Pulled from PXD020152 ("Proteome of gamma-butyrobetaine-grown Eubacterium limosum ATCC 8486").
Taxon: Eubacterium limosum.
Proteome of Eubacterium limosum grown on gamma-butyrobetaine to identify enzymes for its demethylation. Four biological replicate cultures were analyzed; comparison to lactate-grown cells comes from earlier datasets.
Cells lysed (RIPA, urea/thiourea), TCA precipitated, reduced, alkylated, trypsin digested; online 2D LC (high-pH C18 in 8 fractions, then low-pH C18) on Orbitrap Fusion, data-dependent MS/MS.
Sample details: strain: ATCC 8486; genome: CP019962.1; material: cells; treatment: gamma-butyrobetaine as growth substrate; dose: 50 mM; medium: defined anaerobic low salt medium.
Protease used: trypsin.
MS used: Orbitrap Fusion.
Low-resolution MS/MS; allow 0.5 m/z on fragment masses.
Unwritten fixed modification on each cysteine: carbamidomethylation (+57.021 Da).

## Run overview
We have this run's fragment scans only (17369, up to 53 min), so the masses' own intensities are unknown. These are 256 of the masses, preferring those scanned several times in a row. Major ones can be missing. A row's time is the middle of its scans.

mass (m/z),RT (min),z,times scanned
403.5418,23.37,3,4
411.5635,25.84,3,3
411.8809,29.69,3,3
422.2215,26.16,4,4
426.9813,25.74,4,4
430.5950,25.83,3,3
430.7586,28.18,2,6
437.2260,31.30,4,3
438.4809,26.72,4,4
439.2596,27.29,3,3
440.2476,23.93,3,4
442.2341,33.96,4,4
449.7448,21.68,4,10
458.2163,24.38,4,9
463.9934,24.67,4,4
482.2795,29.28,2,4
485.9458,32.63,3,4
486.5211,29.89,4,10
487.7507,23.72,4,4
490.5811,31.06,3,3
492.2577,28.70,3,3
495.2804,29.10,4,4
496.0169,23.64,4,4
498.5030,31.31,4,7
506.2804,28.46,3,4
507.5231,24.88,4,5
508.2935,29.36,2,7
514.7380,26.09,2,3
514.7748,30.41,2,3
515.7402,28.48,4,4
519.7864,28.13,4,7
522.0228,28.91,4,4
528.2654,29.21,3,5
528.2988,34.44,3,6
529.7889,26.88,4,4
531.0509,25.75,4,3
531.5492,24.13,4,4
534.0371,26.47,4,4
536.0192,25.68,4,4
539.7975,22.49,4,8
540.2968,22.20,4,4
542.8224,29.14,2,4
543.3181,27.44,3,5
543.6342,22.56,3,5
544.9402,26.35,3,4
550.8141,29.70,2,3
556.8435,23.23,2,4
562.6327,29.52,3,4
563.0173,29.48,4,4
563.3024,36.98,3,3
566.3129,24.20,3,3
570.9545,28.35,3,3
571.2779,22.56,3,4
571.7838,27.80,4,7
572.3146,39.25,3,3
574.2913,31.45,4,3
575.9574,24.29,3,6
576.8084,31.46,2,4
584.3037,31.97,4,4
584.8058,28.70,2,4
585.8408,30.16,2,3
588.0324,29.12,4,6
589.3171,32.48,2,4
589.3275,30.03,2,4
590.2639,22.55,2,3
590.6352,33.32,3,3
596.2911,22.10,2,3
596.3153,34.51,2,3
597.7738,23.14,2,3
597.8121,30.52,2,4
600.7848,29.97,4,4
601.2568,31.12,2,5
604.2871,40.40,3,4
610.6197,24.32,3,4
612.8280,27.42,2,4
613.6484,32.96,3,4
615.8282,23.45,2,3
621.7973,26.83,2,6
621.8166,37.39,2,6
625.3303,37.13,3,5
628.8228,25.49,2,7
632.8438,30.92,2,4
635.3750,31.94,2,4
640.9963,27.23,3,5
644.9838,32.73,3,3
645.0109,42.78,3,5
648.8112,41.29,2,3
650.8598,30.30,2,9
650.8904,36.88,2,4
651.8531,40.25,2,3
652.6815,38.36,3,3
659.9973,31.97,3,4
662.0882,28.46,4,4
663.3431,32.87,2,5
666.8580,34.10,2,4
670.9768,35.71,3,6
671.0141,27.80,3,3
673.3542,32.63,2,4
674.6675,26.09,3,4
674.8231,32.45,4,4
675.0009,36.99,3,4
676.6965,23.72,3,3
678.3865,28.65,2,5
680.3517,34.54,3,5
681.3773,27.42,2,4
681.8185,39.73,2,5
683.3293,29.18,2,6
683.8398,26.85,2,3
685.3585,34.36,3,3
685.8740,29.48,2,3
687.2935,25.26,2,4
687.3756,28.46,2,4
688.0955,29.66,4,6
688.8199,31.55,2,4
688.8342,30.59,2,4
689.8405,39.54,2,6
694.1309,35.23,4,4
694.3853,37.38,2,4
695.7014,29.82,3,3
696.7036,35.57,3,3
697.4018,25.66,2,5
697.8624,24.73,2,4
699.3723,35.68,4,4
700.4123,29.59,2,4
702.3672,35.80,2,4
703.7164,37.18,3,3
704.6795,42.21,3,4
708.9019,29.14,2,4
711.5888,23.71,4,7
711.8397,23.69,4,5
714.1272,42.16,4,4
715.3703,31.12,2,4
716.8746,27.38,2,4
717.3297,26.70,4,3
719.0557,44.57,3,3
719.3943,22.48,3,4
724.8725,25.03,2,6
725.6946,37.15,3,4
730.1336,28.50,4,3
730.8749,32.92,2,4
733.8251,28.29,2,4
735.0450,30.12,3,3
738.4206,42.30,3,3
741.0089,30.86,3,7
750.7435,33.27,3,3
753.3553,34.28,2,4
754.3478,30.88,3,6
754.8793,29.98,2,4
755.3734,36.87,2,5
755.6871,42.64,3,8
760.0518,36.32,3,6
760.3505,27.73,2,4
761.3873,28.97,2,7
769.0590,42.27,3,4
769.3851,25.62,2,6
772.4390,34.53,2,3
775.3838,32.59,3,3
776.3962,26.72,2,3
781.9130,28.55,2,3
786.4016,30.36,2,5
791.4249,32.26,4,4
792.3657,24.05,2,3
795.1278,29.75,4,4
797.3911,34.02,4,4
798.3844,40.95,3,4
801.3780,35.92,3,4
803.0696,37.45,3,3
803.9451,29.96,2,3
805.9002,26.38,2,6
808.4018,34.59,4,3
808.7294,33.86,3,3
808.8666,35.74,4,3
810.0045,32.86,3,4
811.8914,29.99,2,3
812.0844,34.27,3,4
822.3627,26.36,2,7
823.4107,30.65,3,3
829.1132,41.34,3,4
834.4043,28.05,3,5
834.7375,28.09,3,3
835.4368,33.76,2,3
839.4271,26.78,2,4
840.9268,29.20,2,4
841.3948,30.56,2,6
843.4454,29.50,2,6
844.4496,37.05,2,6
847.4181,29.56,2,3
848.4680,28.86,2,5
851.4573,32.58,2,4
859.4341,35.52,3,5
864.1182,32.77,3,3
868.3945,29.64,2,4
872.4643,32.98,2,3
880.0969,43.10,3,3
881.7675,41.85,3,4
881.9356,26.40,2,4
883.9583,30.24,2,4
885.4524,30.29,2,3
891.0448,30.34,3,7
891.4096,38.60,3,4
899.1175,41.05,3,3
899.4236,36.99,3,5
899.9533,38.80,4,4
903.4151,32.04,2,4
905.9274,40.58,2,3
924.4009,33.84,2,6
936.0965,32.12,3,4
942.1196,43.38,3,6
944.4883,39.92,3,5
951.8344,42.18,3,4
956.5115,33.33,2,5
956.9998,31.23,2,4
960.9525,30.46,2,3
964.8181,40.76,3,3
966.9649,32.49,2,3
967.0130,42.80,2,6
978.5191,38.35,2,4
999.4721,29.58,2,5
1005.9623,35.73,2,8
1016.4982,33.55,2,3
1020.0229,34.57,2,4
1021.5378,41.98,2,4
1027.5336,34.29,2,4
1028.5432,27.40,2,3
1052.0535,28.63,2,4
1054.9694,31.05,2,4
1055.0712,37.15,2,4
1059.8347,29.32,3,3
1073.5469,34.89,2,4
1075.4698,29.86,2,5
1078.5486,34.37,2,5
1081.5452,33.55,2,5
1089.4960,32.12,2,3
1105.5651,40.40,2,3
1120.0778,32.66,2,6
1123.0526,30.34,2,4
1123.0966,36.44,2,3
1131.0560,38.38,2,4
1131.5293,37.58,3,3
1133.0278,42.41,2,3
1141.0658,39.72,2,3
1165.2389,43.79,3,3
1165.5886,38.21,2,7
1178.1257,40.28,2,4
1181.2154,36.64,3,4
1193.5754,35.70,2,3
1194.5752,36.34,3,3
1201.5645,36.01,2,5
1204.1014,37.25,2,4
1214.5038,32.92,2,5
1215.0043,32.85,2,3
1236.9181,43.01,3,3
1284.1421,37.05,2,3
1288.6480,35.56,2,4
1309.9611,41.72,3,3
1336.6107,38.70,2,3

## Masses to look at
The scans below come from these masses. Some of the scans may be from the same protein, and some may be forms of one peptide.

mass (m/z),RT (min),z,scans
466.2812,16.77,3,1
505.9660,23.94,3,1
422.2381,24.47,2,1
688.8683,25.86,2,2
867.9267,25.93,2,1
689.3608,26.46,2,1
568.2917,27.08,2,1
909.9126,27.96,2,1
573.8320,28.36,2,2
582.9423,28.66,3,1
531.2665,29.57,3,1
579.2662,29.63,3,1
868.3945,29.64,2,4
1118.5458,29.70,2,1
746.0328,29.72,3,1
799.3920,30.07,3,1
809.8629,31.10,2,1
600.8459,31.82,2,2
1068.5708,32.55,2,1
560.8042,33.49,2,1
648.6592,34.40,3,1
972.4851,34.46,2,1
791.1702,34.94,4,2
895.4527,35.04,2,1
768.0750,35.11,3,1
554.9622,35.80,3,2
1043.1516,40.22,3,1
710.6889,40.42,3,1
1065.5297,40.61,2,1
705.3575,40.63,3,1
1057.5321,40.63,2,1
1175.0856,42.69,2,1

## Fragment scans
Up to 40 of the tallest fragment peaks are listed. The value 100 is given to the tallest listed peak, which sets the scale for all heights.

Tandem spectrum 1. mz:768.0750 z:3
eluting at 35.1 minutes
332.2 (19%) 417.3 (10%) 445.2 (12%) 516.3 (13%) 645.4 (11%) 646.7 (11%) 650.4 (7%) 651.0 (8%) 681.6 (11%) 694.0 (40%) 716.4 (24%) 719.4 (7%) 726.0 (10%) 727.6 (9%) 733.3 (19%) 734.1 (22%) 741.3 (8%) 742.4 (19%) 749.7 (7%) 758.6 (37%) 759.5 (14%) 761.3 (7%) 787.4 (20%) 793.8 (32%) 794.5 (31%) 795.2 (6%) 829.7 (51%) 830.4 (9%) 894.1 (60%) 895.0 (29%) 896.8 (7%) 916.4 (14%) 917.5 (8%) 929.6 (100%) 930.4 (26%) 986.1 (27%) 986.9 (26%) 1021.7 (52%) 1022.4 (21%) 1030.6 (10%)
Possible sequences:
1) FLAIAEAAESPVYVVHLSTER (firm, 99%)
Interpreted peaks: 742.4 -> y_6 | 650.4 -> y_11++ | 694.0 -> y_12++ | 758.6 -> y_13++ | 793.8 -> y_14++ | 829.7 -> y_15++ | 894.1 -> y_16++ | 929.6 -> y_17++ | 986.1 -> y_18++ | 1021.7 -> y_19++ | 719.4 -> y_20+++ | 332.2 -> b_3 | 445.2 -> b_4 | 516.3 -> b_5 | 645.4 -> b_6 | 716.4 -> b_7 | 787.4 -> b_8 | 916.4 -> b_9 | 417.3 -> a_4 | 681.6 -> y_19+++ or b_13++ | 917.5 -> b_9 13C

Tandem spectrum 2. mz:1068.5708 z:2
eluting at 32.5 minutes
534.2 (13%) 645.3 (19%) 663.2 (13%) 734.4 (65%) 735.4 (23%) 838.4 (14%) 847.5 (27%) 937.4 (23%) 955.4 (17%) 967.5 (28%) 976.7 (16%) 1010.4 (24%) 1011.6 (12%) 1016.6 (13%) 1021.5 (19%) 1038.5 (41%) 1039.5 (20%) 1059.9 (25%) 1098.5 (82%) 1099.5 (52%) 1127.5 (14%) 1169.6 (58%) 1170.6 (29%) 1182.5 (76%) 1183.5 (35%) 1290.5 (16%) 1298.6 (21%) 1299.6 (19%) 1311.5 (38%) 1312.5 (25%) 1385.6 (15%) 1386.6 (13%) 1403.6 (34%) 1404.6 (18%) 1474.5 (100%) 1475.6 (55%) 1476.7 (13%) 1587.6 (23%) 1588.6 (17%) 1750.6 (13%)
Possible sequences:
1) IAQIGQNLEAPEANIIDAAGK (good, 90%)
Interpreted peaks: 1098.5 -> y_11 | 1169.6 -> y_12 | 1298.6 -> y_13 | 976.7 -> y_19++ | 838.4 -> b_8 | 967.5 -> b_9 | 1038.5 -> b_10 | 1021.5 -> b_10-NH3 | 1039.5 -> b_10 13C | 1099.5 -> y_11 13C | 1170.6 -> y_12 13C | 1299.6 -> y_13 13C

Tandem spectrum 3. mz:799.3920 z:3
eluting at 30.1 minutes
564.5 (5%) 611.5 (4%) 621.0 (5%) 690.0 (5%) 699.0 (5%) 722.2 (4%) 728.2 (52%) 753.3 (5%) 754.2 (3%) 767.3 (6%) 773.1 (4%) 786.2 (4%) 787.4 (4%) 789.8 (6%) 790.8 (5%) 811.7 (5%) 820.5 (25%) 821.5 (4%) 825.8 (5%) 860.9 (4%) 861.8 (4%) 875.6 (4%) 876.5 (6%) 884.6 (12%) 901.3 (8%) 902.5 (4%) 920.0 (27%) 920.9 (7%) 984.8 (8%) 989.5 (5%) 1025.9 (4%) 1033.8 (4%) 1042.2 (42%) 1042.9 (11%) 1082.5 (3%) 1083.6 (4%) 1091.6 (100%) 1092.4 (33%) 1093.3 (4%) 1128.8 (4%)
Possible sequences:
1) TIVDEAQNEGVLDEHESELIR (firm, 99%)
Interpreted peaks: 621.0 -> y_10++ | 699.0 -> y_12++ | 820.5 -> y_14++ | 884.6 -> y_15++ | 920.0 -> y_16++ | 984.8 -> y_17++ | 1042.2 -> y_18++ | 1091.6 -> y_19++ | 728.2 -> y_19+++

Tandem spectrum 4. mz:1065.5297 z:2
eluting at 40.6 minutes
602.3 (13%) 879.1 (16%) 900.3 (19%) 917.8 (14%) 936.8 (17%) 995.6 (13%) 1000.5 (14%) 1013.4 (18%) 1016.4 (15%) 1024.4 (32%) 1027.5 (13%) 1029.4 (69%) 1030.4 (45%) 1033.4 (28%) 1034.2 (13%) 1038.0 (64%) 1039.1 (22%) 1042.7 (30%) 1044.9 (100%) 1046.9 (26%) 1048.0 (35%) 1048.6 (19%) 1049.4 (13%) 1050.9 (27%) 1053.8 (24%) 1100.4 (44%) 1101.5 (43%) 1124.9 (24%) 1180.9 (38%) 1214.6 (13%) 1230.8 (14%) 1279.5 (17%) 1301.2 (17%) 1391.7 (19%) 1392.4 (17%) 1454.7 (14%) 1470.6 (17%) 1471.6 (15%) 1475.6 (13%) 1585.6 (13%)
Possible sequences:
1) NIDM(ox)DAQLIAENIAGQLER (good, 90%)
Interpreted peaks: 602.3 -> y_5 | 900.3 -> y_8 | 1029.4 -> y_9 | 1100.4 -> y_10 | 1454.7 -> y_13 | 1585.6 -> b_15 | 1013.4 -> b_9-NH3

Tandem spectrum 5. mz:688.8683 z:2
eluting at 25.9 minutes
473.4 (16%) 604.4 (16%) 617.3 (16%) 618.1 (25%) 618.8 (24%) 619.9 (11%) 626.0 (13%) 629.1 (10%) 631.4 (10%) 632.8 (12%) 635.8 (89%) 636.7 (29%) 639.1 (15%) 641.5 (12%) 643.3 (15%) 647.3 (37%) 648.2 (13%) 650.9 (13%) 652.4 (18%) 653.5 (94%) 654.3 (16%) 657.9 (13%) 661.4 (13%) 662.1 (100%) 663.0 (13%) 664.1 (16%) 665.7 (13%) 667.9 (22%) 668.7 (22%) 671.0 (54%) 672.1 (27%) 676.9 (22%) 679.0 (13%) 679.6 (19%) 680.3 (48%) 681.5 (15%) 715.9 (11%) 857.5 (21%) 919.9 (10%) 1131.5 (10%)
Possible sequences:
1) VFATTGNNVGQLR (good, 90%)
Interpreted peaks: 473.4 -> y_4 | 857.5 -> y_8 | 680.3 -> parent-H2O++

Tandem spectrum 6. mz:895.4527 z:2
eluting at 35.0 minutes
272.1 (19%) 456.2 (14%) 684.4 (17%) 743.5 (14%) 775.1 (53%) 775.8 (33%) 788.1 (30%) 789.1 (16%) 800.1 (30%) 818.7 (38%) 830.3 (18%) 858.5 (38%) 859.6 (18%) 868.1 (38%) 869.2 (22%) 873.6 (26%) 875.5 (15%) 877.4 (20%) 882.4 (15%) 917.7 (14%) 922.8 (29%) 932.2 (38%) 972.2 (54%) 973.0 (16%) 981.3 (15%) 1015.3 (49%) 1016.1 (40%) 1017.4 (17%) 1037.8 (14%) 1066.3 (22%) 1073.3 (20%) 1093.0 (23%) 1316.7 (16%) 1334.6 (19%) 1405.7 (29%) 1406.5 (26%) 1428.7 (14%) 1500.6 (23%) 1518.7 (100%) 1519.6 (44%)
Possible sequences:
1) SAIEFDDLSAGDIAIPR (good, 90%)
Interpreted peaks: 456.2 -> y_4 | 684.4 -> y_6 | 1518.7 -> y_14 | 1334.6 -> b_13 | 1405.7 -> b_14 | 882.4 -> y_9-NH3 | 1316.7 -> b_13-H2O | 1500.6 -> b_15-H2O | 272.1 -> y_2 or b_3 | 1519.6 -> y_14 13C

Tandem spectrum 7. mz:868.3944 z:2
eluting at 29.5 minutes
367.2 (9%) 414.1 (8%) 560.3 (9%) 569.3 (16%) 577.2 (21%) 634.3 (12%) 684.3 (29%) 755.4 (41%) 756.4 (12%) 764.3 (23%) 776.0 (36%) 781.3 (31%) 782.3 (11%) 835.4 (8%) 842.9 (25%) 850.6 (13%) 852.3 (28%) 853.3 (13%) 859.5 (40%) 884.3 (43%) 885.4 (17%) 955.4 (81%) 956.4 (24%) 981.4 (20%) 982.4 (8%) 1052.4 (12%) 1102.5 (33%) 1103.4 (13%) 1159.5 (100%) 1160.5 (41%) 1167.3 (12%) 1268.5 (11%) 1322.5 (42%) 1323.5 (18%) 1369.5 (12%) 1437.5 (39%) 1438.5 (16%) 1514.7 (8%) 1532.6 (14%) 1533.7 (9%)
Possible sequences:
1) ANIDYGFAEADTTYGK (firm, 99%)
Interpreted peaks: 367.2 -> y_3 | 569.3 -> y_5 | 684.3 -> y_6 | 755.4 -> y_7 | 884.3 -> y_8 | 955.4 -> y_9 | 1102.5 -> y_10 | 1159.5 -> y_11 | 1322.5 -> y_12 | 1437.5 -> y_13 | 776.0 -> y_14++ | 414.1 -> b_4 | 577.2 -> b_5 | 634.3 -> b_6 | 781.3 -> b_7 | 852.3 -> b_8 | 981.4 -> b_9 | 1052.4 -> b_10 | 1167.3 -> b_11 | 1268.5 -> b_12 | 1369.5 -> b_13 | 1532.6 -> b_14 | 560.3 -> b_5-NH3 | 764.3 -> b_7-NH3 | 835.4 -> b_8-NH3 | 1514.7 -> b_14-H2O | 859.5 -> parent-H2O++ | 756.4 -> y_7 13C | 782.3 -> b_7 13C | 853.3 -> b_8 13C | 885.4 -> y_8 13C | 956.4 -> y_9 13C | 982.4 -> b_9 13C | 1103.4 -> y_10 13C | 1160.5 -> y_11 13C | 1323.5 -> y_12 13C | 1438.5 -> y_13 13C | 1533.7 -> b_14 13C

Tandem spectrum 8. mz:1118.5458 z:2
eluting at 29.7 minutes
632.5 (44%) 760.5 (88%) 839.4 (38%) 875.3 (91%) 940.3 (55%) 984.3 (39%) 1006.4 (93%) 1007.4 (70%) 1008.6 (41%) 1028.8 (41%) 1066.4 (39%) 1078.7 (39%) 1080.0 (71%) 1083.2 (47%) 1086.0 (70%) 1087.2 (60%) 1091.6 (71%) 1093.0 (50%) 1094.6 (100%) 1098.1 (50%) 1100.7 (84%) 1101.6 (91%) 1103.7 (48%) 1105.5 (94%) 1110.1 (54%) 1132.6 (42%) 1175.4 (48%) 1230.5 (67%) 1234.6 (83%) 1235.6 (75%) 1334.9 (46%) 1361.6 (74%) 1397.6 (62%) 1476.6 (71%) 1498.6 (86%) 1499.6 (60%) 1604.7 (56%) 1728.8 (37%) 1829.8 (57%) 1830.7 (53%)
Possible sequences:
1) GHIVTTETYEVMDGASGEVIK (firm, 99%)
Interpreted peaks: 760.5 -> y_8 | 875.3 -> y_9 | 1006.4 -> y_10 | 1105.5 -> y_11 | 1234.6 -> y_12 | 1397.6 -> y_13 | 1498.6 -> y_14 | 1728.8 -> y_16 | 1829.8 -> y_17 | 839.4 -> b_8 | 1230.5 -> b_11 | 1361.6 -> b_12 | 1476.6 -> b_13 | 1604.7 -> b_15 | 1007.4 -> y_10 13C | 1235.6 -> y_12 13C | 1499.6 -> y_14 13C | 1830.7 -> y_17 13C

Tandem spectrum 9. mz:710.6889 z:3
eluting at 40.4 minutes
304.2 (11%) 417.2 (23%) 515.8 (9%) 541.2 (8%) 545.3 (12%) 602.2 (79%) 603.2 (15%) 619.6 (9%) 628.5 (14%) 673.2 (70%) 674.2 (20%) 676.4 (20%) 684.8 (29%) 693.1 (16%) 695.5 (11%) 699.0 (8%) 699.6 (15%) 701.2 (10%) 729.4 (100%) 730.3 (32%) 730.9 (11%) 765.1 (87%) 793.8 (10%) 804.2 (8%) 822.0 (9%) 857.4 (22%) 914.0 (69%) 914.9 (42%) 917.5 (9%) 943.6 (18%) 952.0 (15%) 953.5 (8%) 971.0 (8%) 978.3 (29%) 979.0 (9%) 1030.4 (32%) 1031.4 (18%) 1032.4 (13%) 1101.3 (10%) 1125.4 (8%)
Possible sequences:
1) NIDM(ox)DAQLIAENIAGQLER (firm, 99%)
Interpreted peaks: 304.2 -> y_2 | 417.2 -> y_3 | 545.3 -> y_4 | 602.2 -> y_5 | 673.2 -> y_6 | 952.0 -> y_17++ | 676.4 -> b_6 | 804.2 -> b_7 | 917.5 -> b_8 | 1030.4 -> b_9 | 1101.3 -> b_10 | 729.4 -> b_13++ | 765.1 -> b_14++ | 793.8 -> b_15++ | 857.4 -> b_16++ | 914.0 -> b_17++ | 978.3 -> b_18++ | 603.2 -> y_5 13C | 674.2 -> y_6 13C | 1031.4 -> b_9 13C

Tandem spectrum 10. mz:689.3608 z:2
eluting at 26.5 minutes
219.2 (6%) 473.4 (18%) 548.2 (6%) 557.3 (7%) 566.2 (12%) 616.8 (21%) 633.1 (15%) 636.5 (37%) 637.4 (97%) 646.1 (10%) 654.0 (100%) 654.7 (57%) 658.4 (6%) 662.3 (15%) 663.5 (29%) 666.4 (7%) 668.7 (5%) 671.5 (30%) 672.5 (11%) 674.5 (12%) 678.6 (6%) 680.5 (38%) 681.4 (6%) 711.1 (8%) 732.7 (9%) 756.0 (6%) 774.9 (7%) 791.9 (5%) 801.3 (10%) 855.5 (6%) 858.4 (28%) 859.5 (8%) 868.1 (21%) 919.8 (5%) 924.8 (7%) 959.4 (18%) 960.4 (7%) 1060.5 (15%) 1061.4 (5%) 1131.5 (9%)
Possible sequences:
1) VFATTGNN(deam)VGQLR (tentative, 50%)
2) VFATTGN(deam)NVGQLR (tentative, 45%)
Positional isomers that this scan does not fully resolve.
Interpreted peaks for the leading candidate: 473.4 -> y_4 | 801.3 -> y_7 | 858.4 -> y_8 | 959.4 -> y_9 | 1060.5 -> y_10 | 1131.5 -> y_11 | 566.2 -> y_11++ | 557.3 -> y_11-H2O++ | 219.2 -> a_2 | 680.5 -> parent-H2O++ | 859.5 -> y_8 13C | 960.4 -> y_9 13C | 1061.4 -> y_10 13C

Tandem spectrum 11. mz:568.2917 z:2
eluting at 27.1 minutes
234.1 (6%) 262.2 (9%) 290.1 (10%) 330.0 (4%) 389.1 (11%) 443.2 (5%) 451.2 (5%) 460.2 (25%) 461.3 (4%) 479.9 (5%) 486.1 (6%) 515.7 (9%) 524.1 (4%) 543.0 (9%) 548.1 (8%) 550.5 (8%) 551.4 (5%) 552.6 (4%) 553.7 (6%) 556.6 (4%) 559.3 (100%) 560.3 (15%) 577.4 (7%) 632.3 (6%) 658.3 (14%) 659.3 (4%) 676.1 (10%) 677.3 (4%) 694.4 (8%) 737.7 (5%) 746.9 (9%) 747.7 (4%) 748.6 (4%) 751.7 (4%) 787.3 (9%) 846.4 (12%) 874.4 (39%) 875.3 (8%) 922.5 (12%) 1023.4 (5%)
Possible sequences:
1) NFSEVVAVDR (firm, 99%)
Interpreted peaks: 290.1 -> y_2 | 389.1 -> y_3 | 460.2 -> y_4 | 658.3 -> y_6 | 787.3 -> y_7 | 874.4 -> y_8 | 262.2 -> b_2 | 577.4 -> b_5 | 676.1 -> b_6 | 846.4 -> b_8 | 443.2 -> y_4-NH3 | 234.1 -> a_2 | 461.3 -> y_4 13C | 677.3 -> b_6 13C | 875.3 -> y_8 13C

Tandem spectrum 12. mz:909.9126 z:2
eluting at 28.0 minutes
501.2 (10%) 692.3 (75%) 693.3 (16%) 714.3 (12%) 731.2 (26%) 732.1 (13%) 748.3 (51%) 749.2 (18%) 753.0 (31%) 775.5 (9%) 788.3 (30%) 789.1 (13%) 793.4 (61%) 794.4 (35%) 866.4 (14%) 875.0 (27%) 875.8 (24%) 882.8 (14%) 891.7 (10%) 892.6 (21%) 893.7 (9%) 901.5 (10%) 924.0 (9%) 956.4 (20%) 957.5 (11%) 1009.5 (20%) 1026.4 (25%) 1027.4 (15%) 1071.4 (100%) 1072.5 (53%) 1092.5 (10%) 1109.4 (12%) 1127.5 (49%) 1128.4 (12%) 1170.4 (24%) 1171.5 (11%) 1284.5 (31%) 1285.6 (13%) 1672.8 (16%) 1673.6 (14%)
Possible sequences:
1) DQYQNVDYTPYEGVK (firm, 99%)
Interpreted peaks: 692.3 -> y_6 | 793.4 -> y_7 | 956.4 -> y_8 | 1071.4 -> y_9 | 1170.4 -> y_10 | 1284.5 -> y_11 | 788.3 -> y_13++ | 748.3 -> b_6 | 1026.4 -> b_8 | 1127.5 -> b_9 | 1672.8 -> b_14 | 731.2 -> b_6-NH3 | 1109.4 -> b_9-H2O | 693.3 -> y_6 13C | 732.1 -> b_6-NH3 13C | 749.2 -> b_6 13C | 794.4 -> y_7 13C | 957.5 -> y_8 13C | 1027.4 -> b_8 13C | 1072.5 -> y_9 13C | 1128.4 -> b_9 13C | 1171.5 -> y_10 13C | 1285.6 -> y_11 13C | 1673.6 -> b_14 13C

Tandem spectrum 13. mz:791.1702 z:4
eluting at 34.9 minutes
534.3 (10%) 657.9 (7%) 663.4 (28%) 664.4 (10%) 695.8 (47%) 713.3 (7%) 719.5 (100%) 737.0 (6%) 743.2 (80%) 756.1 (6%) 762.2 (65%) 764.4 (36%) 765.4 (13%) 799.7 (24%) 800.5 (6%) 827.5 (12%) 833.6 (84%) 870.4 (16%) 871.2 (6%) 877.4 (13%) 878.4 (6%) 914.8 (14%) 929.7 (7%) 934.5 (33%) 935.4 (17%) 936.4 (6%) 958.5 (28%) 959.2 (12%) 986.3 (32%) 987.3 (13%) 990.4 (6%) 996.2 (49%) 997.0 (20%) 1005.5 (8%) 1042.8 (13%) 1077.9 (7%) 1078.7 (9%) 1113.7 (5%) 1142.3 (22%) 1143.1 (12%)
Possible sequences: not identified

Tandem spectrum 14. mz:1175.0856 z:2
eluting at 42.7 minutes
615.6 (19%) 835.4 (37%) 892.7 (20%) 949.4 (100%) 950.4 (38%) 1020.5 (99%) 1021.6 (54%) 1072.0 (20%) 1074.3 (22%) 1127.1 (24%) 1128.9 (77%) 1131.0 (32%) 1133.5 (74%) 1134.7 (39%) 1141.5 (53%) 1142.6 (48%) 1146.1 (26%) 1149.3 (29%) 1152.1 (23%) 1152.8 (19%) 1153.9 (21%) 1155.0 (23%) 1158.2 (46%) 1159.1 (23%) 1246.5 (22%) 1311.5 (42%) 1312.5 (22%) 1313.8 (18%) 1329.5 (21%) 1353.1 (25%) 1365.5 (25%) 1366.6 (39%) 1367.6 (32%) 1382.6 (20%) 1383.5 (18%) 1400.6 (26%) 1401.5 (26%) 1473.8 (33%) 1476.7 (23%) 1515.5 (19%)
Possible sequences:
1) TVEWDEIDDIIAGGGYLLDVR (good, 90%)
Interpreted peaks: 835.4 -> y_7 | 949.4 -> y_9 | 1020.5 -> y_10 | 1133.5 -> y_11 | 1246.5 -> y_12 | 1476.7 -> y_14 | 1329.5 -> b_11 | 1400.6 -> b_12 | 1311.5 -> b_11-H2O | 1382.6 -> b_12-H2O | 950.4 -> y_9 13C | 1021.6 -> y_10 13C | 1134.7 -> y_11 13C | 1312.5 -> b_11-H2O 13C | 1383.5 -> b_12-H2O 13C | 1401.5 -> b_12 13C

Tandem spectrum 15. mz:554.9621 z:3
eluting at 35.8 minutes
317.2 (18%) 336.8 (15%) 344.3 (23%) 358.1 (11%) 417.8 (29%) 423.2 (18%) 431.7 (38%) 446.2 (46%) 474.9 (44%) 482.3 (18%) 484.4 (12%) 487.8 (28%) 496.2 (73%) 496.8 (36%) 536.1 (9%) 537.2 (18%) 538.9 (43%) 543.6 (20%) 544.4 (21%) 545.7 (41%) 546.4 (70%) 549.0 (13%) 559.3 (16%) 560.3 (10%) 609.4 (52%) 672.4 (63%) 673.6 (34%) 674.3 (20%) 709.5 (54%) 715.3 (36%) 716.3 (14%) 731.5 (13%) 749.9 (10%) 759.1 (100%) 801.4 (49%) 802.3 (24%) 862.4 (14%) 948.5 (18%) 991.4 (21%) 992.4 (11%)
Possible sequences:
1) SNDREIFEILEAVK (firm, 99%)
Interpreted peaks: 317.2 -> y_3 | 446.2 -> y_4 | 559.3 -> y_5 | 672.4 -> y_6 | 336.8 -> y_6++ | 801.4 -> y_7 | 948.5 -> y_8 | 474.9 -> y_8++ | 731.5 -> y_12++ | 715.3 -> b_6 | 358.1 -> b_6++ | 862.4 -> b_7 | 431.7 -> b_7++ | 991.4 -> b_8 | 496.2 -> b_8++ | 609.4 -> b_10++ | 709.5 -> b_12++ | 759.1 -> b_13++ | 749.9 -> b_13-H2O++ | 549.0 -> parent-H2O+++ | 673.6 -> y_6 13C | 716.3 -> b_6 13C | 802.3 -> y_7 13C | 992.4 -> b_8 13C

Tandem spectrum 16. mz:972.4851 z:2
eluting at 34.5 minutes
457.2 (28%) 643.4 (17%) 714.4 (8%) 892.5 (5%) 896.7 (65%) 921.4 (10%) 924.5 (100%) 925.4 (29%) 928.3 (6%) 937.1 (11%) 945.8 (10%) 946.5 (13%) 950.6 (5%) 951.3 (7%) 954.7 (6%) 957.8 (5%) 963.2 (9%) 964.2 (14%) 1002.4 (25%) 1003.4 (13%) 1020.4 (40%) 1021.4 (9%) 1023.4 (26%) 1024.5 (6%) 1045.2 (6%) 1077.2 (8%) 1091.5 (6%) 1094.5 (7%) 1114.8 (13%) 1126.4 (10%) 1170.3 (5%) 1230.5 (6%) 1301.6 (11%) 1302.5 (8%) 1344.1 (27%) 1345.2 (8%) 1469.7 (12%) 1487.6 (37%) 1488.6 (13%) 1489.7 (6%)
Possible sequences:
1) DFVDGSQTAVPLAWPANR (good, 90%)
Interpreted peaks: 457.2 -> y_4 | 643.4 -> y_5 | 714.4 -> y_6 | 924.5 -> y_8 | 1023.4 -> y_9 | 1094.5 -> y_10 | 921.4 -> b_9 | 1020.4 -> b_10 | 1230.5 -> b_12 | 1301.6 -> b_13 | 1487.6 -> b_14 | 1002.4 -> b_10-H2O | 1469.7 -> b_14-H2O | 964.2 -> parent-NH3++ | 925.4 -> y_8 13C | 1021.4 -> b_10 13C | 1024.5 -> y_9 13C | 1302.5 -> b_13 13C | 1488.6 -> b_14 13C

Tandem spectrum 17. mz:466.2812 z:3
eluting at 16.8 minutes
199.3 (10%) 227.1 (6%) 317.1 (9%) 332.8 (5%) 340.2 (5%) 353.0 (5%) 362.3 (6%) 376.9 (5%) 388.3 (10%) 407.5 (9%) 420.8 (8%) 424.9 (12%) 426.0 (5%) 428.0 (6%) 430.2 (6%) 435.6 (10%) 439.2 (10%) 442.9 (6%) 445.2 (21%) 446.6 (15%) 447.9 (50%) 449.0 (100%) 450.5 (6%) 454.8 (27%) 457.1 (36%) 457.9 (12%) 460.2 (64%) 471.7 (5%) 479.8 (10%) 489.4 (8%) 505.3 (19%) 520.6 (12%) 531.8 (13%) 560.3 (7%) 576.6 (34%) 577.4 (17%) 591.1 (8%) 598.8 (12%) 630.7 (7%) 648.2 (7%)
Possible sequences:
1) ILIVGGVAGGATAAAR (good, 90%)
Interpreted peaks: 317.1 -> y_3 | 388.3 -> y_4 | 489.4 -> y_5 | 560.3 -> y_6 | 479.8 -> y_12++ | 227.1 -> b_2 | 340.2 -> b_3 | 439.2 -> b_4 | 362.3 -> b_8++ | 454.8 -> b_11++ | 505.3 -> b_12++ | 576.6 -> b_14++ | 531.8 -> b_13-H2O++ | 199.3 -> a_2 | 460.2 -> parent-H2O+++

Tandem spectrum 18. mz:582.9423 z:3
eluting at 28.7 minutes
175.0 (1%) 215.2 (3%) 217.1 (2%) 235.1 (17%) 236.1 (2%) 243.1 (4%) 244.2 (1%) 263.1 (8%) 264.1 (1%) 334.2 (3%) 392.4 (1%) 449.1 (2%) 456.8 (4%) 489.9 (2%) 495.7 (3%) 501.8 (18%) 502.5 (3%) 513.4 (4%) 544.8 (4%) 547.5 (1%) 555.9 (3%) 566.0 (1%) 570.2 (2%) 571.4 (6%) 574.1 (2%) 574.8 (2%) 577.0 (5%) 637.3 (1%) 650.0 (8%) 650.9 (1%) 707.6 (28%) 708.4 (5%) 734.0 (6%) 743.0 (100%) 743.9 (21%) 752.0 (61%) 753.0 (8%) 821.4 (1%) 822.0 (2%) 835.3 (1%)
Possible sequences:
1) DFADCLIEDHDIRK (firm, 99%)
Interpreted peaks: 456.8 -> y_7++ | 570.2 -> y_9++ | 650.0 -> y_10++ | 707.6 -> y_11++ | 743.0 -> y_12++ | 495.7 -> y_12+++ | 544.8 -> y_13+++ | 263.1 -> b_2 | 334.2 -> b_3 | 734.0 -> y_12-H2O++ | 235.1 -> a_2 | 577.0 -> parent-H2O+++

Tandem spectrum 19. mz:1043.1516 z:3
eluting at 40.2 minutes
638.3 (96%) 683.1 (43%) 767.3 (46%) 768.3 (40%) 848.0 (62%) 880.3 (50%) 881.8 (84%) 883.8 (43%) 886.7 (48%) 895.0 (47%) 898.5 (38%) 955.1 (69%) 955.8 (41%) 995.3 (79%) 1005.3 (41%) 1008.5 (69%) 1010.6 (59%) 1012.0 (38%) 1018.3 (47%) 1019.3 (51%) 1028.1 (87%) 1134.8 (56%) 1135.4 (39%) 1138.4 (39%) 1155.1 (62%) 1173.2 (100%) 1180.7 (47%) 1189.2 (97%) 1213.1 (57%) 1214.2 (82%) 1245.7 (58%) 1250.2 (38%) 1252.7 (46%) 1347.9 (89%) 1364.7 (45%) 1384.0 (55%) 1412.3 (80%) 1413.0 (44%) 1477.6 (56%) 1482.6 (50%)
Possible sequences:
1) VFIETCPQYLLLDDSCYELEGFESAK selected as M+1 (good, 90%)
Interpreted peaks: 638.3 -> y_6 | 767.3 -> y_7 | 880.3 -> y_8 | 881.8 -> y_15++ | 995.3 -> y_17++ | 1189.2 -> y_20++ | 1384.0 -> y_23++ | 1138.4 -> b_9 | 1364.7 -> b_11 | 1477.6 -> b_12 | 1180.7 -> b_19++

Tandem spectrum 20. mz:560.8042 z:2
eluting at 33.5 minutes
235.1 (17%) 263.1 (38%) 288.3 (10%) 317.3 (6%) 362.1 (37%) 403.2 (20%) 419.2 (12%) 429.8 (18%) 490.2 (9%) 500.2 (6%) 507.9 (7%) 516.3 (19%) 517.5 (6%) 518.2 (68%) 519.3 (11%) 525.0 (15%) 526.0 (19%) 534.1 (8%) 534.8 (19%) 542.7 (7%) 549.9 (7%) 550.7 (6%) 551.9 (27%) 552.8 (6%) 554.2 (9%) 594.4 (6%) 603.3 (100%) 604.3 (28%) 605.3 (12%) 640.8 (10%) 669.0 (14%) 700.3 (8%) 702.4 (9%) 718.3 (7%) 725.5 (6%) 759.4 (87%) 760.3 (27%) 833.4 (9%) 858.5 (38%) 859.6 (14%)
Possible sequences:
1) DFVGVSLDLR (firm, 99%)
Interpreted peaks: 288.3 -> y_2 | 403.2 -> y_3 | 516.3 -> y_4 | 603.3 -> y_5 | 702.4 -> y_6 | 759.4 -> y_7 | 858.5 -> y_8 | 429.8 -> y_8++ | 263.1 -> b_2 | 362.1 -> b_3 | 419.2 -> b_4 | 518.2 -> b_5 | 605.3 -> b_6 | 718.3 -> b_7 | 833.4 -> b_8 | 500.2 -> b_5-H2O | 700.3 -> b_7-H2O | 235.1 -> a_2 | 490.2 -> a_5 | 551.9 -> parent-H2O++ | 517.5 -> y_4 13C | 519.3 -> b_5 13C | 604.3 -> y_5 13C | 760.3 -> y_7 13C | 859.6 -> y_8 13C

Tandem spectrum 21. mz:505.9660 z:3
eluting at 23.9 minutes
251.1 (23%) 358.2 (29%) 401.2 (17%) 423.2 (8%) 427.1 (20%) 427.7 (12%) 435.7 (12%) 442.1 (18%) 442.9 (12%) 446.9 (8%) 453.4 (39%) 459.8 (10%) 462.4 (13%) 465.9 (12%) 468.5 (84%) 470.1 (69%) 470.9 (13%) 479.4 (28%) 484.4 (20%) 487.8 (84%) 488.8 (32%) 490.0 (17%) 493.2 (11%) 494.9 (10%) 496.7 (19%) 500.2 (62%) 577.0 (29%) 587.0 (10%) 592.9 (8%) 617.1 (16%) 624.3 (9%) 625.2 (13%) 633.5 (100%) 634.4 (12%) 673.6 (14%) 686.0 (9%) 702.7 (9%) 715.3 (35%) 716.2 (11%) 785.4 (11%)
Possible sequences:
1) IHIHTAKPGMIIGK (good, 90%)
Interpreted peaks: 715.3 -> y_7 | 358.2 -> y_7++ | 577.0 -> y_11++ | 633.5 -> y_12++ | 468.5 -> y_13+++ | 251.1 -> b_2 | 401.2 -> b_7++ | 500.2 -> parent-H2O+++ | 716.2 -> y_7 13C

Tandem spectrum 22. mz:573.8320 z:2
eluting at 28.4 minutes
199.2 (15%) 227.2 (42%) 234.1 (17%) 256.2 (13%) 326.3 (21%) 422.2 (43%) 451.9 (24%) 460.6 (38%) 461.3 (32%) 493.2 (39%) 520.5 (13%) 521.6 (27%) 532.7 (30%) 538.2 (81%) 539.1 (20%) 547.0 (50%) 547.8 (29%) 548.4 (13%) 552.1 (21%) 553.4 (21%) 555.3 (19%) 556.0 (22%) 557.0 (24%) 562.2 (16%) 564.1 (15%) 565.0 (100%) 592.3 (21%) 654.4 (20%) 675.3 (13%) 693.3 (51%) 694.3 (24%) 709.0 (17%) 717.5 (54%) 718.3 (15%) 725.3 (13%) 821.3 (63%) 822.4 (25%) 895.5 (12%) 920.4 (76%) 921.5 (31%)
Possible sequences:
1) LLVQTVAGMSK (firm, 99%)
Interpreted peaks: 234.1 -> y_2 | 422.2 -> y_4 | 493.2 -> y_5 | 592.3 -> y_6 | 693.3 -> y_7 | 821.3 -> y_8 | 920.4 -> y_9 | 460.6 -> y_9++ | 227.2 -> b_2 | 326.3 -> b_3 | 555.3 -> b_5 | 654.4 -> b_6 | 725.3 -> b_7 | 675.3 -> y_7-H2O | 451.9 -> y_9-H2O++ | 895.5 -> b_9-H2O | 199.2 -> a_2 | 565.0 -> parent-H2O++ | 694.3 -> y_7 13C | 822.4 -> y_8 13C | 921.5 -> y_9 13C

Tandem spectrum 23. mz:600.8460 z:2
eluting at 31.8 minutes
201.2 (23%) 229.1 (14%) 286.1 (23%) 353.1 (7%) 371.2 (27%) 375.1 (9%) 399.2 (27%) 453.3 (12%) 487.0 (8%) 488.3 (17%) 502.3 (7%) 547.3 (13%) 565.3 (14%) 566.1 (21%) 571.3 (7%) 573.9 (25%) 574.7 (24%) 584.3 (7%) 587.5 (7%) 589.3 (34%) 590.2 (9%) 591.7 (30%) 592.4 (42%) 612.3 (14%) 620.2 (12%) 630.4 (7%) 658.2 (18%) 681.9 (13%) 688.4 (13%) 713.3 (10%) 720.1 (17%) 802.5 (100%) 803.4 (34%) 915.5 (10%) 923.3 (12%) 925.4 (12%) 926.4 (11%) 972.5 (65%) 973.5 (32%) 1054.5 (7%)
Possible sequences:
1) DLGINVTLVEK (firm, 99%)
Interpreted peaks: 375.1 -> y_3 | 488.3 -> y_4 | 589.3 -> y_5 | 688.4 -> y_6 | 802.5 -> y_7 | 915.5 -> y_8 | 972.5 -> y_9 | 487.0 -> y_9++ | 229.1 -> b_2 | 286.1 -> b_3 | 399.2 -> b_4 | 612.3 -> b_6 | 713.3 -> b_7 | 925.4 -> b_9 | 1054.5 -> b_10 | 571.3 -> y_5-H2O | 201.2 -> a_2 | 371.2 -> a_4 | 584.3 -> a_6 | 591.7 -> parent-H2O++ | 590.2 -> y_5 13C | 803.4 -> y_7 13C | 973.5 -> y_9 13C

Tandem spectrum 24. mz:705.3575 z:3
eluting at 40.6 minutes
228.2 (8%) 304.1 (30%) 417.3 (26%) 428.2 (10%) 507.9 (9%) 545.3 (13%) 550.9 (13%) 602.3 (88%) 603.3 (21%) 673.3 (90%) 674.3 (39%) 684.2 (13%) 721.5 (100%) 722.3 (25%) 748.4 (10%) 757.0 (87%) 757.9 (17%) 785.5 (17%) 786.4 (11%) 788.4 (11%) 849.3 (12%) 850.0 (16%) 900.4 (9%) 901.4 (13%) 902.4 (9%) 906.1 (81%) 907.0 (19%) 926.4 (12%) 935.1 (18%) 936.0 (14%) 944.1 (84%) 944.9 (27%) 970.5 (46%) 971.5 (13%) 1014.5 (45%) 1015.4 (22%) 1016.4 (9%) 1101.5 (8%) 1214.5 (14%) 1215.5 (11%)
Against scan 9, the neutral mass is about 15.99 Da lighter. The peaks in common include that scan's y_2, y_3, y_4, y_5 and y_6. Shifted by that mass, divided by the ion's charge: that scan's b_7 to 788.4, b_8 to 901.4, b_9 to 1014.5, b_13++ to 721.5, b_14++ to 757.0.
Possible sequences:
1) NIDMDAQLIAENIAGQLER (firm, 99%)
Interpreted peaks: 304.1 -> y_2 | 417.3 -> y_3 | 545.3 -> y_4 | 602.3 -> y_5 | 673.3 -> y_6 | 786.4 -> y_7 | 900.4 -> y_8 | 550.9 -> y_10++ | 944.1 -> y_17++ | 228.2 -> b_2 | 788.4 -> b_7 | 901.4 -> b_8 | 1014.5 -> b_9 | 507.9 -> b_9++ | 1214.5 -> b_11 | 721.5 -> b_13++ | 757.0 -> b_14++ | 785.5 -> b_15++ | 849.3 -> b_16++ | 906.1 -> b_17++ | 970.5 -> b_18++ | 935.1 -> y_17-H2O++ | 603.3 -> y_5 13C | 674.3 -> y_6 13C | 902.4 -> b_8 13C | 1015.4 -> b_9 13C | 1215.5 -> b_11 13C

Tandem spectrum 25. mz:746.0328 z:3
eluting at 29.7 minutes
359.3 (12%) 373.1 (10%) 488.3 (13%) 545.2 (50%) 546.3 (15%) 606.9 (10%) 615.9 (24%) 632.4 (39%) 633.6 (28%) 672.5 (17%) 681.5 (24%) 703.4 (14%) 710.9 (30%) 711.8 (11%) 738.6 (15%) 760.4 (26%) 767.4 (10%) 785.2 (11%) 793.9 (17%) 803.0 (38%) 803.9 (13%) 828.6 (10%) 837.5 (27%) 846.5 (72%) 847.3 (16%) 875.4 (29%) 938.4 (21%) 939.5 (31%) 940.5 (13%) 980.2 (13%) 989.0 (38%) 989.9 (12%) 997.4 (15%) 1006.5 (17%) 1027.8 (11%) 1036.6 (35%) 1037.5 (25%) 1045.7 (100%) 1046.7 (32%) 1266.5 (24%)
Same neutral mass as scan 8, at another charge and at about the same time. Recurring here: that scan's y_8, y_9 and y_10.
Possible sequences:
1) GHIVTTETYEVMDGASGEVIK (firm, 99%)
Interpreted peaks: 359.3 -> y_3 | 488.3 -> y_4 | 545.2 -> y_5 | 632.4 -> y_6 | 703.4 -> y_7 | 760.4 -> y_8 | 875.4 -> y_9 | 1006.5 -> y_10 | 615.9 -> b_11++ | 681.5 -> b_12++ | 767.4 -> b_14++ | 803.0 -> b_15++ | 846.5 -> b_16++ | 939.5 -> b_18++ | 989.0 -> b_19++ | 1045.7 -> b_20++ | 606.9 -> b_11-H2O++ | 672.5 -> b_12-H2O++ | 793.9 -> b_15-H2O++ | 837.5 -> b_16-H2O++ | 1036.6 -> b_20-H2O++ | 546.3 -> y_5 13C

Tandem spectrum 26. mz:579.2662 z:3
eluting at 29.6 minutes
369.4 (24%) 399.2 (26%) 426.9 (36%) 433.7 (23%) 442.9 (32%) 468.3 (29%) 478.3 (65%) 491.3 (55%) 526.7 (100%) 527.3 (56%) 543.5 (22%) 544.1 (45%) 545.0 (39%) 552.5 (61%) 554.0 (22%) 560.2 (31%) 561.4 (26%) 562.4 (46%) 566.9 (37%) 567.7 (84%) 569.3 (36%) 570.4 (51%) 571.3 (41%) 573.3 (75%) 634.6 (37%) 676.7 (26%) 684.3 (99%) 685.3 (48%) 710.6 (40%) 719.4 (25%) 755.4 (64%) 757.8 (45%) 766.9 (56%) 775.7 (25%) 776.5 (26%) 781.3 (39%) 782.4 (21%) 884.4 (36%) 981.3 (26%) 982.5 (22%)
The same neutral mass as scan 7, in a different charge state and at about the same time. The peaks in common include scan 7's b_7, b_9, y_5, y_6, y_7, y_8 and y_14++.
Possible sequences:
1) ANIDYGFAEADTTYGK (firm, 99%)
Interpreted peaks: 468.3 -> y_4 | 569.3 -> y_5 | 684.3 -> y_6 | 755.4 -> y_7 | 884.4 -> y_8 | 442.9 -> y_8++ | 478.3 -> y_9++ | 719.4 -> y_13++ | 775.7 -> y_14++ | 781.3 -> b_7 | 426.9 -> b_8++ | 981.3 -> b_9 | 491.3 -> b_9++ | 526.7 -> b_10++ | 766.9 -> b_14++ | 433.7 -> y_8-H2O++ | 676.7 -> b_13-H2O++ or b_13-NH3++ | 573.3 -> parent-H2O+++ | 782.4 -> b_7 13C

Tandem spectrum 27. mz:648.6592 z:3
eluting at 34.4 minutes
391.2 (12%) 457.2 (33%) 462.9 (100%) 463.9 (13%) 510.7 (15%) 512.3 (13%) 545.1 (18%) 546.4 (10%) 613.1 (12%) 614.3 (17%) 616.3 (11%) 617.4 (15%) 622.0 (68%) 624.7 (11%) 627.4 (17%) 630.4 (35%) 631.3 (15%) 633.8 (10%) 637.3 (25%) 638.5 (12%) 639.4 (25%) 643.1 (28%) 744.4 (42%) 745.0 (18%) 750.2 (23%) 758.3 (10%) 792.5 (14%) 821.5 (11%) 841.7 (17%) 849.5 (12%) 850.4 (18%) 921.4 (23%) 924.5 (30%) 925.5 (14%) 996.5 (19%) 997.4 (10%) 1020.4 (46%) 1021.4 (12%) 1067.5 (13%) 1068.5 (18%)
The same neutral mass as scan 16, at another charge and at about the same time. Recurring here: that scan's b_9, b_10, y_4 and y_8.
Possible sequences:
1) DFVDGSQTAVPLAWPANR (good, 90%)
Interpreted peaks: 457.2 -> y_4 | 924.5 -> y_8 | 462.9 -> y_8++ | 512.3 -> y_9++ | 841.7 -> y_16++ | 850.4 -> b_8 | 921.4 -> b_9 | 1020.4 -> b_10 | 510.7 -> b_10++ | 744.4 -> b_14++ | 925.5 -> y_8 13C | 1021.4 -> b_10 13C

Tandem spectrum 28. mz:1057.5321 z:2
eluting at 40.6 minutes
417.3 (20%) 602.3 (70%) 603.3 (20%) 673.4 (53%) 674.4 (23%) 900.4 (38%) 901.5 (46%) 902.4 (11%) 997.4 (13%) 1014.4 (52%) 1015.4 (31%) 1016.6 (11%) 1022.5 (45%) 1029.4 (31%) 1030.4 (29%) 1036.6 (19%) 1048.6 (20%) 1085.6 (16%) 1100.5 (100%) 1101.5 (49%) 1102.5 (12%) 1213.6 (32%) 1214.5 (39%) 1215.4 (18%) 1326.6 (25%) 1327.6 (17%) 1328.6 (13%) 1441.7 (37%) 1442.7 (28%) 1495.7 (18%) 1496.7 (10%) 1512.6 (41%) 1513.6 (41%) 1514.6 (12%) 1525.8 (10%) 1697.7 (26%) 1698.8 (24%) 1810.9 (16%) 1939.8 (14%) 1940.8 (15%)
The same neutral mass as scan 24, in a different charge state and at about the same time. The peaks in common include scan 24's b_8, b_9, b_11, y_3, y_5, y_6 and y_8.
Possible sequences:
1) NIDMDAQLIAENIAGQLER (firm, 99%)
Interpreted peaks: 417.3 -> y_3 | 602.3 -> y_5 | 673.4 -> y_6 | 900.4 -> y_8 | 1029.4 -> y_9 | 1100.5 -> y_10 | 1213.6 -> y_11 | 1326.6 -> y_12 | 1525.8 -> y_14 | 901.5 -> b_8 | 1014.4 -> b_9 | 1085.6 -> b_10 | 1214.5 -> b_11 | 1328.6 -> b_12 | 1441.7 -> b_13 | 1512.6 -> b_14 | 1697.7 -> b_16 | 1810.9 -> b_17 | 1939.8 -> b_18 | 997.4 -> b_9-NH3 | 1495.7 -> b_14-NH3 | 1048.6 -> parent-H2O++ | 603.3 -> y_5 13C | 674.4 -> y_6 13C | 902.4 -> b_8 13C | 1015.4 -> b_9 13C | 1101.5 -> y_10 13C | 1215.4 -> b_11 13C | 1327.6 -> y_12 13C | 1442.7 -> b_13 13C | 1496.7 -> b_14-NH3 13C | 1513.6 -> b_14 13C | 1698.8 -> b_16 13C | 1940.8 -> b_18 13C

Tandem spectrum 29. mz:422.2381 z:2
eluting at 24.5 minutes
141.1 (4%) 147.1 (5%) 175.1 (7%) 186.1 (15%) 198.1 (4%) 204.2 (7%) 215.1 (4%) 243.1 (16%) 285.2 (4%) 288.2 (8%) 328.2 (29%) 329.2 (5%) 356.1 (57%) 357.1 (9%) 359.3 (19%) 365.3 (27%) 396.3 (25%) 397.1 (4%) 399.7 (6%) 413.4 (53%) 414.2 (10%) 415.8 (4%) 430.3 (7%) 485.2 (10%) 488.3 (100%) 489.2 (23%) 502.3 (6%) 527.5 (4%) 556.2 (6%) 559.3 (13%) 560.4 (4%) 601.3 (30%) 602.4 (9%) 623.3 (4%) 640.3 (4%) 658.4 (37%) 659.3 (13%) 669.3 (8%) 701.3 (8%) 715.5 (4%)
Possible sequences:
1) GGAGIEALR (firm, 99%)
Interpreted peaks: 175.1 -> y_1 | 288.2 -> y_2 | 359.3 -> y_3 | 488.3 -> y_4 | 601.3 -> y_5 | 658.4 -> y_6 | 365.3 -> y_7++ | 186.1 -> b_3 | 243.1 -> b_4 | 356.1 -> b_5 | 485.2 -> b_6 | 556.2 -> b_7 | 669.3 -> b_8 | 640.3 -> y_6-H2O | 215.1 -> a_4 | 328.2 -> a_5 | 413.4 -> parent-H2O++ | 414.2 -> parent-NH3++ | 357.1 -> b_5 13C | 489.2 -> y_4 13C | 602.4 -> y_5 13C | 659.3 -> y_6 13C

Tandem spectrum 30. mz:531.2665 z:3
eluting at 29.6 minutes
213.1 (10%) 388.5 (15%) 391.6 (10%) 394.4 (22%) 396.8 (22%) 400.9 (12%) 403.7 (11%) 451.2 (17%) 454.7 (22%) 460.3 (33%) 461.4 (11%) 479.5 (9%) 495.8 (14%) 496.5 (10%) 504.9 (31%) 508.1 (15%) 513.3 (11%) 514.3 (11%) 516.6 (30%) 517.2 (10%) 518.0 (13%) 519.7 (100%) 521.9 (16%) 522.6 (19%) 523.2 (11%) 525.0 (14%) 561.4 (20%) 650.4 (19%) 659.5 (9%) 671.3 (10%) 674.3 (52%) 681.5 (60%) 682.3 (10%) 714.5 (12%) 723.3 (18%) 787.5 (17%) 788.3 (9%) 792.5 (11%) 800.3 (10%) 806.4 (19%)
Possible sequences:
1) ETPTELEFEQIQK (firm, 99%)
Interpreted peaks: 516.6 -> y_4 | 792.5 -> y_6 | 396.8 -> y_6++ | 518.0 -> y_8++ | 681.5 -> y_11++ | 671.3 -> b_6 | 800.3 -> b_7 | 400.9 -> b_7++ | 659.5 -> b_11++ | 213.1 -> b_2-H2O | 714.5 -> b_12-H2O++

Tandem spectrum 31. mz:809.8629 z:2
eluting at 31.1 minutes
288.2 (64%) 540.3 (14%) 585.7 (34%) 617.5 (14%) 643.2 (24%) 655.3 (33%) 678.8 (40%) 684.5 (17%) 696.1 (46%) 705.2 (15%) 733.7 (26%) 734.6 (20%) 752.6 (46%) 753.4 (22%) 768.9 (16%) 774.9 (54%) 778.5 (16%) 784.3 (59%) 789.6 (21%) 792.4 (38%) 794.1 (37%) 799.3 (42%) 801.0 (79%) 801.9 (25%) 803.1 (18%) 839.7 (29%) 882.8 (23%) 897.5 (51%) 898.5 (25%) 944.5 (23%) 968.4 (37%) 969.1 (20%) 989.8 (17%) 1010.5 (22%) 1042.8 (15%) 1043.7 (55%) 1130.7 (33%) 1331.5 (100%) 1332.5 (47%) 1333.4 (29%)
Relative to scan 18, this peptide measures about 128.09 Da lighter. Moved by the same mass, divided by the ion's charge: scan 18's y_10++ to 585.7 (y_9++ here), y_11++ to 643.2 (y_10++ here), y_12++ to 678.8 (y_11++ here).
Possible sequences:
1) DFADCLIEDHDIR (firm, 99%)
Interpreted peaks: 288.2 -> y_2 | 540.3 -> y_4 | 655.3 -> y_5 | 784.3 -> y_6 | 897.5 -> y_7 | 1010.5 -> y_8 | 585.7 -> y_9++ | 643.2 -> y_10++ | 678.8 -> y_11++ | 752.6 -> y_12++ | 1331.5 -> b_11 | 801.0 -> parent-H2O++ | 898.5 -> y_7 13C | 1332.5 -> b_11 13C

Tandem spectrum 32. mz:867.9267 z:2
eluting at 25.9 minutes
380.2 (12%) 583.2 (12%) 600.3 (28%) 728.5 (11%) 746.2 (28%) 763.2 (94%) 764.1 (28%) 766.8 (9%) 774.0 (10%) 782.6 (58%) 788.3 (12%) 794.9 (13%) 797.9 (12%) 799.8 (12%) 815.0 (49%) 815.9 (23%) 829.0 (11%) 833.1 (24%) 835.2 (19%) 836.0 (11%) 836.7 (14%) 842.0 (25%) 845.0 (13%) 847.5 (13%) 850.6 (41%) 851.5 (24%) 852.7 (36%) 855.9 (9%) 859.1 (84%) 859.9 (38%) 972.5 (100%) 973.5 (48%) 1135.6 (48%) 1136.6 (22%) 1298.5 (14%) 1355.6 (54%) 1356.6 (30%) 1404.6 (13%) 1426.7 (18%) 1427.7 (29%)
Possible sequences:
1) GNHAGYYPESTNIALK (firm, 99%)
Interpreted peaks: 972.5 -> y_9 | 1135.6 -> y_10 | 1298.5 -> y_11 | 1355.6 -> y_12 | 1426.7 -> y_13 | 782.6 -> y_14++ | 380.2 -> b_4 | 600.3 -> b_6 | 763.2 -> b_7 | 1404.6 -> b_13 | 794.9 -> b_15++ | 583.2 -> b_6-NH3 | 746.2 -> b_7-NH3 | 859.1 -> parent-H2O++ | 859.9 -> parent-NH3++ | 764.1 -> b_7 13C | 973.5 -> y_9 13C | 1136.6 -> y_10 13C | 1356.6 -> y_12 13C

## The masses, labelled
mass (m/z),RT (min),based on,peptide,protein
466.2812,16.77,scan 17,ILIVGGVAGGATAAAR,Pyridine nucleotide-disulfide oxidoreductase (A0AAC9QRD9)
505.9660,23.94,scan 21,IHIHTAKPGMIIGK,rpsC
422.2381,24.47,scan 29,GGAGIEALR,rpsC
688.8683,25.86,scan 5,VFATTGNNVGQLR,Pyridine nucleotide-disulfide oxidoreductase (A0AAC9QRD9)
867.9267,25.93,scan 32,GNHAGYYPESTNIALK,Pyridine nucleotide-disulfide oxidoreductase (A0AAC9QRD9)
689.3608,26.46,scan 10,VFATTGNN(deam)VGQLR (site uncertain),Pyridine nucleotide-disulfide oxidoreductase (A0AAC9QRD9)
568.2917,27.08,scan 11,NFSEVVAVDR,Pyridine nucleotide-disulfide oxidoreductase (A0AAC9QRD9)
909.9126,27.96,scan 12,DQYQNVDYTPYEGVK,Dihydropyrimidinase (A0AAC9QXK2)
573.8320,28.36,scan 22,LLVQTVAGMSK,Pyridine nucleotide-disulfide oxidoreductase (A0AAC9QRD9)
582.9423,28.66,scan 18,DFADCLIEDHDIRK,rpsC
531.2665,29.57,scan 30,ETPTELEFEQIQK,nusG
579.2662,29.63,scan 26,ANIDYGFAEADTTYGK,rpsC
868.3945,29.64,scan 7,ANIDYGFAEADTTYGK,rpsC
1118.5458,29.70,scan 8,GHIVTTETYEVMDGASGEVIK,Pyridine nucleotide-disulfide oxidoreductase (A0AAC9QRD9)
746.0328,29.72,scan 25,GHIVTTETYEVMDGASGEVIK,Pyridine nucleotide-disulfide oxidoreductase (A0AAC9QRD9)
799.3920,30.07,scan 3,TIVDEAQNEGVLDEHESELIR,Hemolysin family protein (A0ABT5UUC7)
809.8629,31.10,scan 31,DFADCLIEDHDIR,rpsC
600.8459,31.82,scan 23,DLGINVTLVEK,Pyridine nucleotide-disulfide oxidoreductase (A0AAC9QRD9)
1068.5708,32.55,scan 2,IAQIGQNLEAPEANIIDAAGK,Dihydropyrimidinase (A0AAC9QXK2)
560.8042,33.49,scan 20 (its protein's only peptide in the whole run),DFVGVSLDLR,Uroporphyrinogen decarboxylase (URO-D) domain-containing protein (A0AAC9QRJ8) (rests on one peptide)
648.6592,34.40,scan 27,DFVDGSQTAVPLAWPANR,Pyridine nucleotide-disulfide oxidoreductase (A0AAC9QRD9)
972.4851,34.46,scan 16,DFVDGSQTAVPLAWPANR,Pyridine nucleotide-disulfide oxidoreductase (A0AAC9QRD9)
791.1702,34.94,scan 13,no label,-
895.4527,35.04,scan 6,SAIEFDDLSAGDIAIPR,Hemolysin family protein (A0ABT5UUC7)
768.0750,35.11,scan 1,FLAIAEAAESPVYVVHLSTER,Dihydropyrimidinase (A0AAC9QXK2)
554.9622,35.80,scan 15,SNDREIFEILEAVK,Dihydropyrimidinase (A0AAC9QXK2)
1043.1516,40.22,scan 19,VFIETCPQYLLLDDSCYELEGFESAK selected as M+1,Dihydropyrimidinase (A0AAC9QXK2)
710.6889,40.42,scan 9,NIDM(ox)DAQLIAENIAGQLER,rpsC
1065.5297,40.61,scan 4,NIDM(ox)DAQLIAENIAGQLER,rpsC
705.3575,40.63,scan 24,NIDMDAQLIAENIAGQLER,rpsC
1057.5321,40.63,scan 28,NIDMDAQLIAENIAGQLER,rpsC
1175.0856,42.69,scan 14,TVEWDEIDDIIAGGGYLLDVR,Pyridine nucleotide-disulfide oxidoreductase (A0AAC9QRD9)

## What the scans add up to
- Scans 1, 2, 12, 15 and 19: 5 peptides of Dihydropyrimidinase (B2M23_18875, A0AAC9QXK2). These scans cover residues 29-49, 160-173, 223-243, 258-283 and 407-421 of its 458 residues.
- Scans 3 and 6: 2 peptides of Hemolysin family protein (PTZ04_20145, A0ABT5UUC7). These scans cover residues 171-208 of its 420 residues.
- Scans 4, 7, 9, 18, 21, 24, 26, 28, 29 and 31: 6 peptides of Small ribosomal subunit protein uS3 (rpsC, A0A0U3E0D1). These scans cover residues 28-41, 66-88, 108-126 and 180-195 of its 240 residues.
- Scans 5, 8, 10, 11, 14, 16, 17, 22, 23, 25, 27 and 32: 9 peptides of Pyridine nucleotide-disulfide oxidoreductase (B2M23_01280, A0AAC9QRD9). These scans cover residues 4-19, 59-69, 77-86, 173-183, 263-283, 296-313, 344-356, 370-385 and 461-481 of its 829 residues.